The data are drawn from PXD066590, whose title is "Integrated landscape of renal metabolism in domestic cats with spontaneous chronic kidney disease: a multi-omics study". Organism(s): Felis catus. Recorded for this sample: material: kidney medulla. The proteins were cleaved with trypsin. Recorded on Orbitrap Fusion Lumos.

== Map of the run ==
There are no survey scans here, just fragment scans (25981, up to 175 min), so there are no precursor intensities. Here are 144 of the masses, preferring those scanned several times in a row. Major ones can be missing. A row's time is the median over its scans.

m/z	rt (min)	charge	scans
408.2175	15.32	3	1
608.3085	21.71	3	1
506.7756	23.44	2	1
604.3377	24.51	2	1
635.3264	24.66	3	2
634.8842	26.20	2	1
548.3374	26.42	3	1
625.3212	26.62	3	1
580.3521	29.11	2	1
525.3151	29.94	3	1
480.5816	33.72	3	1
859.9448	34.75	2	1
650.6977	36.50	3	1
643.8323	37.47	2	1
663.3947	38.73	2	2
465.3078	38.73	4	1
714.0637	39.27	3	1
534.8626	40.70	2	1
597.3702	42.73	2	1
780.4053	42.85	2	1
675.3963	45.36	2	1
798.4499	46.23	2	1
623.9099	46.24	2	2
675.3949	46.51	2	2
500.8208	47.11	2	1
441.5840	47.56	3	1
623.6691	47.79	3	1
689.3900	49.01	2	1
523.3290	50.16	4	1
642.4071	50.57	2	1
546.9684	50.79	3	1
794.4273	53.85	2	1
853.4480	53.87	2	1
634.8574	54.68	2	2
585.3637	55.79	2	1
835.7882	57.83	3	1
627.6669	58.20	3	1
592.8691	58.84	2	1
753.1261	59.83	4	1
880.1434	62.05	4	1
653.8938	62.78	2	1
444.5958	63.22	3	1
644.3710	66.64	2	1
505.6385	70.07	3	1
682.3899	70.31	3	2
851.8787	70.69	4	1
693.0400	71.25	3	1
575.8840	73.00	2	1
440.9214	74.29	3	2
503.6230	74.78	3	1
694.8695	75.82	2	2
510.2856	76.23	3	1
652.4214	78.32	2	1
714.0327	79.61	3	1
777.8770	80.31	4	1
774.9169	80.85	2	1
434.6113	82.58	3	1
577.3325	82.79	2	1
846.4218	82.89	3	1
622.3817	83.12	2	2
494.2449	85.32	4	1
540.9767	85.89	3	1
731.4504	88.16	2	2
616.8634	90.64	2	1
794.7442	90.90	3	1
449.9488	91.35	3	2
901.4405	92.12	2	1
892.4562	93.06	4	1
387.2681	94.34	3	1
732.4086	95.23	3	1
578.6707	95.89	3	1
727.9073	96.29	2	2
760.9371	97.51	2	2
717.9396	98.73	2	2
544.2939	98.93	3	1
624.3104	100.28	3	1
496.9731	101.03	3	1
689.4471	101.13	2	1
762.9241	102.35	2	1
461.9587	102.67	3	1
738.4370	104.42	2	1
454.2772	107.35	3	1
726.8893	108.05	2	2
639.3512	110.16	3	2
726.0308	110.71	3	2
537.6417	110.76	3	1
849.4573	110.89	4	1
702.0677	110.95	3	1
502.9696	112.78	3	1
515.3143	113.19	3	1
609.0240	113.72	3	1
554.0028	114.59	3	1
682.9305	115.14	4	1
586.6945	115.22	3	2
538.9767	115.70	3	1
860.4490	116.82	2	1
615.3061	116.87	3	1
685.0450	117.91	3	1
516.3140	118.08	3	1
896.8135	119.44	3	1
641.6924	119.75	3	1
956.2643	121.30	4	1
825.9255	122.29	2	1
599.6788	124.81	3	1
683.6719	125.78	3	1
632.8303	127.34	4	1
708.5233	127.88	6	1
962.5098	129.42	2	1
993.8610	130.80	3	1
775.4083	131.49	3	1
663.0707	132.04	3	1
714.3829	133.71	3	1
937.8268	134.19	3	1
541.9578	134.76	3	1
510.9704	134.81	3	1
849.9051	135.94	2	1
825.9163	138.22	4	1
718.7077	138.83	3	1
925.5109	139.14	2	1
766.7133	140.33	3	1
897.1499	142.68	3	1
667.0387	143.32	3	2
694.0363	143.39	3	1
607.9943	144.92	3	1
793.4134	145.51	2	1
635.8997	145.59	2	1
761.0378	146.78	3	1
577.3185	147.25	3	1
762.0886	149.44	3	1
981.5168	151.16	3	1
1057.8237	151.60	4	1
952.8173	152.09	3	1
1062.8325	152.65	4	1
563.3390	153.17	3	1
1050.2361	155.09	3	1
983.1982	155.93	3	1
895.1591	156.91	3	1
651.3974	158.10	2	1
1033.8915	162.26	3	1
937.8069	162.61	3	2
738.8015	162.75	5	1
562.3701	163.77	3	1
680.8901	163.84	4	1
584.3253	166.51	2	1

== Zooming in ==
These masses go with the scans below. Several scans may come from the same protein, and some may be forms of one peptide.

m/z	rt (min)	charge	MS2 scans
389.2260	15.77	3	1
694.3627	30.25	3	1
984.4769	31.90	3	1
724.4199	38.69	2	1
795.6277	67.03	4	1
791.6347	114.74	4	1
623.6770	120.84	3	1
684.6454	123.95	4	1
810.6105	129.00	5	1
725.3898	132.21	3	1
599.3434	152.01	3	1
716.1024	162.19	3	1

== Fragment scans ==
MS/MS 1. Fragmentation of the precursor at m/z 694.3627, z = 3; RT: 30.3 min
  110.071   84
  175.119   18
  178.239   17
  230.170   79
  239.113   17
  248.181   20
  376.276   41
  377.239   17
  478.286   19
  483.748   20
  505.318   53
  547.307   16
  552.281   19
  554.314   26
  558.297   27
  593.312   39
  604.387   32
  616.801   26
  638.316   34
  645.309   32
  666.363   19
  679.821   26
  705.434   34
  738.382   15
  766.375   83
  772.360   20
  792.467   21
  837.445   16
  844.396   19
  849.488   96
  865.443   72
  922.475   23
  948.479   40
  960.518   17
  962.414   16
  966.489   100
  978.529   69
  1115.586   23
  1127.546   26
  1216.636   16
Interpreted peaks: 110.071: imm. H, 230.170: tag ion, 239.113: int TH, 376.276: y1, 377.239: b1, 478.286: b2, 505.318: y2, 552.281: b7++, 558.297: y8++, 604.387: y3, 616.801: b8++, 638.316: b3, 645.309: b9++, 679.821: b10-H2O++, 705.434: y4, 738.382: a4, 766.375: b4, 792.467: y5, 837.445: a5, 844.396: b13-H2O++, 849.488: y6, 865.443: b5, 948.479: b6-H2O, 960.518: y7-H2O, 966.489: b6, 978.529: y7, 1115.586: y8, 1216.636: y9
Proposed peptide: [TMT6plex]-FTC[Carbamidomethyl]QVTHEGSTVEK[TMT6plex]
Probability correct: 99%
Could also be: none close
Source protein: Ig-like domain-containing protein (A0ABI7XRN6)

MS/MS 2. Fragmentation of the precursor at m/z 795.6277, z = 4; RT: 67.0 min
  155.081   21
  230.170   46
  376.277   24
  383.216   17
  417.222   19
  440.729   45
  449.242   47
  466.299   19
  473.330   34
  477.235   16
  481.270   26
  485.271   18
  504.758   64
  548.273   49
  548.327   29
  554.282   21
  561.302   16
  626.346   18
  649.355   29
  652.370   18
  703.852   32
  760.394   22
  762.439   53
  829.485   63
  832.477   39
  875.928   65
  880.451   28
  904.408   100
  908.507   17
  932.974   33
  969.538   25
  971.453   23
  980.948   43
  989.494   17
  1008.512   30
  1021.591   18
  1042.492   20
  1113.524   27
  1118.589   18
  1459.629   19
Interpreted peaks: 230.170: tag ion, 376.277: y1, 449.242: a2, 477.235: b2, 481.270: y6++, 548.273: b3, 703.852: y10++, 760.394: y11++, 875.928: y13++, 904.408: b7, 989.494: y15++
Proposed peptide: [TMT6plex]-SC[Carbamidomethyl]APGSDPNSNLC[Carbamidomethyl]ALC[Carbamidomethyl]IGDERGENK[TMT6plex]
Probability correct: 90%
Could also be: none close
Source protein: Lactotransferrin (LTF, A0ABI7ZH21)
Further peaks fit a co-eluting peptide: [TMT6plex]-HVNGQDQIVPGLYAC[Carbamidomethyl]GEAAC[Carbamidomethyl]ASVHGANR (4+, m/z 795.89): 417.222: y4, 466.299: b2, 554.282: y5, 880.451: b6, 971.453: y9, 1008.512: b7, 1042.492: y10, 1113.524: y11, 1459.629: y14

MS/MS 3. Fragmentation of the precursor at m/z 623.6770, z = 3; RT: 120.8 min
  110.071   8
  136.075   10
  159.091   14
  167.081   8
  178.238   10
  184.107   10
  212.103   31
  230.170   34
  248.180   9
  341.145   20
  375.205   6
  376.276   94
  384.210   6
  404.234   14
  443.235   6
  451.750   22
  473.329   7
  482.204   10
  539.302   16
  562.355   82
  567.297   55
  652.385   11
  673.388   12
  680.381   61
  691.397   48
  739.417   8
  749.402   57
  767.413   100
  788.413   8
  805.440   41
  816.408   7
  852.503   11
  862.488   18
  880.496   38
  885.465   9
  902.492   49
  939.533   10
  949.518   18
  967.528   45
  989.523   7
Interpreted peaks: 136.075: imm. Y, 159.091: imm. W, 184.107: int PN-CO, 212.103: int PN, 230.170: tag ion, 341.145: int PNE, 376.276: y1, 404.234: b2, 443.235: y5-NH3++, 451.750: y5++, 539.302: a3, 562.355: y2, 567.297: b3, 652.385: a4, 673.388: y3-H2O, 680.381: b4, 691.397: y3, 739.417: a5, 749.402: b5-H2O, 767.413: b5, 788.413: y4-NH3, 805.440: y4, 852.503: a6, 862.488: b6-H2O, 880.496: b6, 885.465: y5-NH3, 902.492: y5, 939.533: a7, 949.518: b7-H2O, 967.528: b7, 989.523: y6
Proposed peptide: [TMT6plex]-SSYLSLSPNEWK[TMT6plex]
Probability correct: 99%
Could also be: none close
Source protein: Ig-like domain-containing protein (A0ABI7XRN6)

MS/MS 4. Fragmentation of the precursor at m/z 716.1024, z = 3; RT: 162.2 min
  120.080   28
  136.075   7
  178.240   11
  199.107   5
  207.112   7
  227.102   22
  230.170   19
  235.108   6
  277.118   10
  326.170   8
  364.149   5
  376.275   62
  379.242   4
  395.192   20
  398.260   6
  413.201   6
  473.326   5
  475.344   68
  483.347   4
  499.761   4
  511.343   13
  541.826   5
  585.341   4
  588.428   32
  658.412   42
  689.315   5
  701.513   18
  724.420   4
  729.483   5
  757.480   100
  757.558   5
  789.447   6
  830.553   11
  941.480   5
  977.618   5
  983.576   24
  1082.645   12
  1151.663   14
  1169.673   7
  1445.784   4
Interpreted peaks: 120.080: imm. F, 199.107: int PE-CO, 207.112: int SF-CO, 227.102: int PE, 230.170: tag ion, 235.108: int SF, 277.118: int FE, 326.170: int VPE, 364.149: int SFE, 376.275: y1, 398.260: b2, 413.201: int PEVS, 475.344: y2, 483.347: a3, 511.343: b3, 588.428: y3, 658.412: b4, 689.315: int PEVSFE, 701.513: y4, 729.483: a5, 757.480: b5, 830.553: y5, 977.618: y6, 983.576: b7, 1082.645: b8, 1151.663: b9-H2O, 1169.673: b9, 1445.784: b11
Proposed peptide: [TMT6plex]-PALFVPEVSFELLVK[TMT6plex]
Probability correct: 99%
Could also be: none close
Source protein: Dynamin-1-like protein (A0ABI7Y544)

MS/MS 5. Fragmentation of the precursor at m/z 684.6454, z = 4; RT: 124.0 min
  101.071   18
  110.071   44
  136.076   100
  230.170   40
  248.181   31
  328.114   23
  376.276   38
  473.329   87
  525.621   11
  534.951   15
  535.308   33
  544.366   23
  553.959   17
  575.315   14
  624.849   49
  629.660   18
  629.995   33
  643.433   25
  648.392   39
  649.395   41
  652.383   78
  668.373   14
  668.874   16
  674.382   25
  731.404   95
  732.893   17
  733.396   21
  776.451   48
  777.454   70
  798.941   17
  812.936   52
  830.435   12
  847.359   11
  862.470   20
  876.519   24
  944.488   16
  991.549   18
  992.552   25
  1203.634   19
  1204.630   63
Interpreted peaks: 101.071: imm. Q, 110.071: imm. H, 136.076: imm. Y, 230.170: tag ion, 376.276: y1, 473.329: y2, 544.366: y3, 575.315: b9++, 624.849: b10++, 643.433: y4, 674.382: b11++, 731.404: b12++, 812.936: b13++, 862.470: b14++
Proposed peptide: [TMT6plex]-ATAPQLHSNVVNYVQQIVAPK[TMT6plex]
Probability correct: 99%
Could also be: none close
Source protein: Peptidase M1 leukotriene A4 hydrolase/aminopeptidase C-terminal domain-containing protein (RNPEP, A0ABI7YND1)

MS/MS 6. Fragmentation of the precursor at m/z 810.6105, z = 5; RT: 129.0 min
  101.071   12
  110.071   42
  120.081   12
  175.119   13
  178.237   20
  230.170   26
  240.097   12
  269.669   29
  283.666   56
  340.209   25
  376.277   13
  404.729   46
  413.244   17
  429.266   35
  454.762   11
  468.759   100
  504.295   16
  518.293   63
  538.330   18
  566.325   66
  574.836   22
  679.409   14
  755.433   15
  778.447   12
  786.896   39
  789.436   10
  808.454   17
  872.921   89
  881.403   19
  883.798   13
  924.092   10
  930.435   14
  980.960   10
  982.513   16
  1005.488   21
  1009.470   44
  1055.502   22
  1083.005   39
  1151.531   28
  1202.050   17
Interpreted peaks: 101.071: imm. Q, 110.071: imm. H, 120.081: imm. F, 175.119: y1, 230.170: tag ion, 283.666: b3++, 340.209: b4++, 404.729: b5++, 429.266: b2, 468.759: b6++, 518.293: b7++, 538.330: a3, 566.325: b3, 574.836: b8++, 679.409: b4, 786.896: y10++, 808.454: b5, 872.921: y12++, 930.435: y13++, 980.960: y14++, 1009.470: y15++, 1055.502: y8, 1083.005: y16++, 1151.531: y17++, 1202.050: y18++
Proposed peptide: [TMT6plex]-AQHLEQVLLQQQTHFGTN[Deamidated]GDK[TMT6plex]C[Carbamidomethyl]PSEFC[Carbamidomethyl]LFR isolated at M+1
Probability correct: 90%
Could also be: none close
Source protein: Lactotransferrin (LTF, A0ABI7ZH21)

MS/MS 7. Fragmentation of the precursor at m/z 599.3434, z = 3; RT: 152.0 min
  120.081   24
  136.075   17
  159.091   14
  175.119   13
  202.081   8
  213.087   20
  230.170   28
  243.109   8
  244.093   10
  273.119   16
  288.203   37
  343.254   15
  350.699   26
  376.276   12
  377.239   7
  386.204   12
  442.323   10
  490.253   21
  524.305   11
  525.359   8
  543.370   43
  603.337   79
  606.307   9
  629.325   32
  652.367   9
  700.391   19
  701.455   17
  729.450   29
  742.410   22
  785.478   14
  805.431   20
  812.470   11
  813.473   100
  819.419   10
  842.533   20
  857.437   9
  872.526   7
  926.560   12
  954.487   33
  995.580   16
Interpreted peaks: 159.091: imm. W, 175.119: y1, 230.170: tag ion, 288.203: y2, 343.254: b1, 386.204: y3-NH3, 442.323: b2, 525.359: b3-H2O, 543.370: b3, 629.325: y5, 701.455: a4, 729.450: b4, 742.410: y6, 842.533: b5, 857.437: y7, 954.487: y8
Proposed peptide: [TMT6plex]-LVTWLPDIPEDIR
Probability correct: 99%
Could also be: none close
Source protein: PNPLA domain-containing protein (MMP23B, A0ABI7YDC0)

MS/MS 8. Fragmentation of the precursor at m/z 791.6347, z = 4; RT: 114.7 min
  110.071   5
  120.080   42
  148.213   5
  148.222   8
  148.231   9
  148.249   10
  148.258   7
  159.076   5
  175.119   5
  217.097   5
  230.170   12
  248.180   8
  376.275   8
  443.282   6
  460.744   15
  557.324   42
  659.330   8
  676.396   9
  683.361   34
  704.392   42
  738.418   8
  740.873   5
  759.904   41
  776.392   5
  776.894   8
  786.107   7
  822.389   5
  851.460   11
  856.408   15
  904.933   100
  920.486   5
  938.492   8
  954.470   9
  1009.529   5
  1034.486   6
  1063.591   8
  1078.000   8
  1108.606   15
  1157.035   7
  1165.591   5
Interpreted peaks: 120.080: imm. F, 159.076: int SA, 175.119: y1, 230.170: tag ion, 443.282: b3, 557.324: b4, 659.330: y5, 676.396: a5, 683.361: y9++, 704.392: b5, 740.873: y10++, 776.392: y11++, 776.894: y11++ M+1, 822.389: y6, 851.460: b6, 856.408: y12++, 904.933: y13++, 920.486: b7-H2O, 938.492: b7, 954.470: y14++, 1009.529: b8, 1034.486: y15++, 1078.000: y16++, 1157.035: y18++
Proposed peptide: [TMT6plex]-AAANFFSASC[Carbamidomethyl]VPC[Carbamidomethyl]ADGK[TMT6plex]EYPNLC[Carbamidomethyl]R
Probability correct: 99%
Could also be: none close
Source protein: Lactotransferrin (LTF, A0ABI7ZH21)

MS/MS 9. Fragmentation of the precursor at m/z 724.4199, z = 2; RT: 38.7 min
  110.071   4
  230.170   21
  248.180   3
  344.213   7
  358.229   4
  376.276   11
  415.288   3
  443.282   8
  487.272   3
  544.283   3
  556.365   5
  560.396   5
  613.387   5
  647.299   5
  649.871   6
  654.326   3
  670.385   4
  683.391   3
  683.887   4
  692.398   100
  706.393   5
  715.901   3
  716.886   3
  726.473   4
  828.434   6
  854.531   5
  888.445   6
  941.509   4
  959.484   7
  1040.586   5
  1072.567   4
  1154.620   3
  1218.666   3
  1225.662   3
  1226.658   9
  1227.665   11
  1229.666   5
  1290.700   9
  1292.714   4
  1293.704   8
Interpreted peaks: 230.170: tag ion, 358.229: b1, 376.276: y1, 487.272: b2, 560.396: y3, 647.299: b3, 715.901: prec-NH3++, 888.445: b5, 959.484: b6, 1072.567: b7
Proposed peptide: [TMT6plex]-QEC[Carbamidomethyl]IQAIK[TMT6plex]
Probability correct: 90%
Could also be: none close
Source protein: Lactotransferrin (LTF, A0ABI7ZH21)

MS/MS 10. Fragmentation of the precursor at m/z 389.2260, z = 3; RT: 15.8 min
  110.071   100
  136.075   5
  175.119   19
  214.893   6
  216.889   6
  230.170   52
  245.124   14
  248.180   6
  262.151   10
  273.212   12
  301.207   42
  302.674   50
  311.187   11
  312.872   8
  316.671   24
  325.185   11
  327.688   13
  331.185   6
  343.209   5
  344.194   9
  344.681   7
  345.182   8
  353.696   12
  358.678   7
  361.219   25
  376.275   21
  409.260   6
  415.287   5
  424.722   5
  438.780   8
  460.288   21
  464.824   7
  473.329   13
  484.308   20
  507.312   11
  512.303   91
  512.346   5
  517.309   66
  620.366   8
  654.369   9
Interpreted peaks: 110.071: imm. H, 175.119: y1, 230.170: tag ion, 245.124: y2-NH3, 262.151: y2, 273.212: a1, 301.207: b1, 316.671: b4-NH3++, 325.185: b4++, 327.688: y6++, 343.209: y3-H2O, 344.194: y3-NH3, 345.182: b5-NH3++, 353.696: b5++, 361.219: y3, 424.722: y8-NH3++, 460.288: y4, 484.308: a3, 512.303: b3, 517.309: y5, 654.369: y6
Proposed peptide: [TMT6plex]-APNHGVVSR
Probability correct: 99%
Could also be: none close
Source protein: Lactotransferrin (LTF, A0ABI7ZH21)

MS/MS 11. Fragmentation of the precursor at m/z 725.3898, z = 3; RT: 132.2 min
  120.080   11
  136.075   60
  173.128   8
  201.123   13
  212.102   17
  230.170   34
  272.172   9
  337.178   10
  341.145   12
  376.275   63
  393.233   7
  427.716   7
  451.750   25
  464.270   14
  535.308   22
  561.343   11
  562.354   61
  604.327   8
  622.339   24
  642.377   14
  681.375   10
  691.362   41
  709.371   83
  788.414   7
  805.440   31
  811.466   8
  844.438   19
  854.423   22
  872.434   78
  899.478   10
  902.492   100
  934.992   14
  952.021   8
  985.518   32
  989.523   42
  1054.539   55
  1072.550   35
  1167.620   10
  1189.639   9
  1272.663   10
Against scan 3, this peptide measures about 305.14 Da heavier. Recurring here: that scan's y1, y2, y4, y5, y5++ and y6. Moved by the same mass: scan 3's b2 to 709.371 (b5 here), b3 to 872.434 (b6 here), b4 to 985.518 (b7 here), b5 to 1072.550 (b8 here), b7 to 1272.663 (b10 here).
Interpreted peaks: 136.075: imm. Y, 173.128: int LS-CO, 201.123: int LS, 212.102: int PN, 230.170: tag ion, 341.145: int PNE, 376.275: y1, 393.233: b1, 451.750: y5++, 464.270: b2, 535.308: b3, 562.354: y2, 604.327: b4-H2O, 622.339: b4, 681.375: a5, 691.362: b5-H2O, 709.371: b5, 788.414: y4-NH3, 805.440: y4, 844.438: a6, 854.423: b6-H2O, 872.434: b6, 902.492: y5, 985.518: b7, 989.523: y6, 1054.539: b8-H2O, 1072.550: b8, 1167.620: b9-H2O, 1189.639: y8, 1272.663: b10
Proposed peptide: [TMT6plex]-YAASSYLSLSPNEWK[TMT6plex]
Probability correct: 99%
Could also be: none close
Source protein: Ig-like domain-containing protein (A0ABI7XRN6)

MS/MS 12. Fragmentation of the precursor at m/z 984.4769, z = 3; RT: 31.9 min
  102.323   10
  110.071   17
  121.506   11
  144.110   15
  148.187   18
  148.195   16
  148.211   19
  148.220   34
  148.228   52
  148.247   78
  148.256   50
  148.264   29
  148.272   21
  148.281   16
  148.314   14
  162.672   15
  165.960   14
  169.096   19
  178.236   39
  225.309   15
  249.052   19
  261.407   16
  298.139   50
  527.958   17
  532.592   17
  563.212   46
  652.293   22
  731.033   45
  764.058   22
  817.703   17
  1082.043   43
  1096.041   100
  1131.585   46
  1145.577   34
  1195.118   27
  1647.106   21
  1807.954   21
Interpreted peaks: 110.071: imm. H, 298.139: int PAE, 563.212: y5, 652.293: b5, 1096.041: b17++, 1145.577: b18++, 1195.118: b19++
Proposed peptide: SRFTC[Carbamidomethyl]QVTHEGSTVEK[TMT6plex]NVVPAEC[Carbamidomethyl]S
Probability correct: 60%
Could also be: none close
Source protein: Ig-like domain-containing protein (A0ABI7XRN6), if the peptide is right

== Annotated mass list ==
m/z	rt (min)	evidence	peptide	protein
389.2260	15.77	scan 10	[TMT6plex]-APNHGVVSR	LTF
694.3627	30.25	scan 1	[TMT6plex]-FTC[Carbamidomethyl]QVTHEGSTVEK[TMT6plex]	Ig-like domain-containing protein (A0ABI7XRN6)
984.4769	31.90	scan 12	SRFTC[Carbamidomethyl]QVTHEGSTVEK[TMT6plex]NVVPAEC[Carbamidomethyl]S (uncertain)	Ig-like domain-containing protein (A0ABI7XRN6), if the peptide is right
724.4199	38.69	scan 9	[TMT6plex]-QEC[Carbamidomethyl]IQAIK[TMT6plex]	LTF
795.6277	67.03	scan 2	[TMT6plex]-SC[Carbamidomethyl]APGSDPNSNLC[Carbamidomethyl]ALC[Carbamidomethyl]IGDERGENK[TMT6plex]	LTF
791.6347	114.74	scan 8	[TMT6plex]-AAANFFSASC[Carbamidomethyl]VPC[Carbamidomethyl]ADGK[TMT6plex]EYPNLC[Carbamidomethyl]R	LTF
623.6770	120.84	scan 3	[TMT6plex]-SSYLSLSPNEWK[TMT6plex]	Ig-like domain-containing protein (A0ABI7XRN6)
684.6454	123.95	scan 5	[TMT6plex]-ATAPQLHSNVVNYVQQIVAPK[TMT6plex]	RNPEP
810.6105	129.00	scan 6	[TMT6plex]-AQHLEQVLLQQQTHFGTN[Deamidated]GDK[TMT6plex]C[Carbamidomethyl]PSEFC[Carbamidomethyl]LFR isolated at M+1	LTF
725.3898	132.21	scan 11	[TMT6plex]-YAASSYLSLSPNEWK[TMT6plex]	Ig-like domain-containing protein (A0ABI7XRN6)
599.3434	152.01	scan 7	[TMT6plex]-LVTWLPDIPEDIR	MMP23B
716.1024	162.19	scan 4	[TMT6plex]-PALFVPEVSFELLVK[TMT6plex]	Dynamin-1-like protein (A0ABI7Y544)

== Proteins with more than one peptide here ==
- Scans 1, 3 and 11: 3 peptides of Ig-like domain-containing protein (A0ABI7XRN6). These scans cover residues 66-80 and 85-98 of its 106 residues. Scan 12 may belong here too.
- Scans 2, 6, 8, 9 and 10: 5 peptides of Lactotransferrin (LTF, A0ABI7ZH21). These scans cover residues 62-69, 167-190, 509-533, 611-619 and 623-652 of its 708 residues.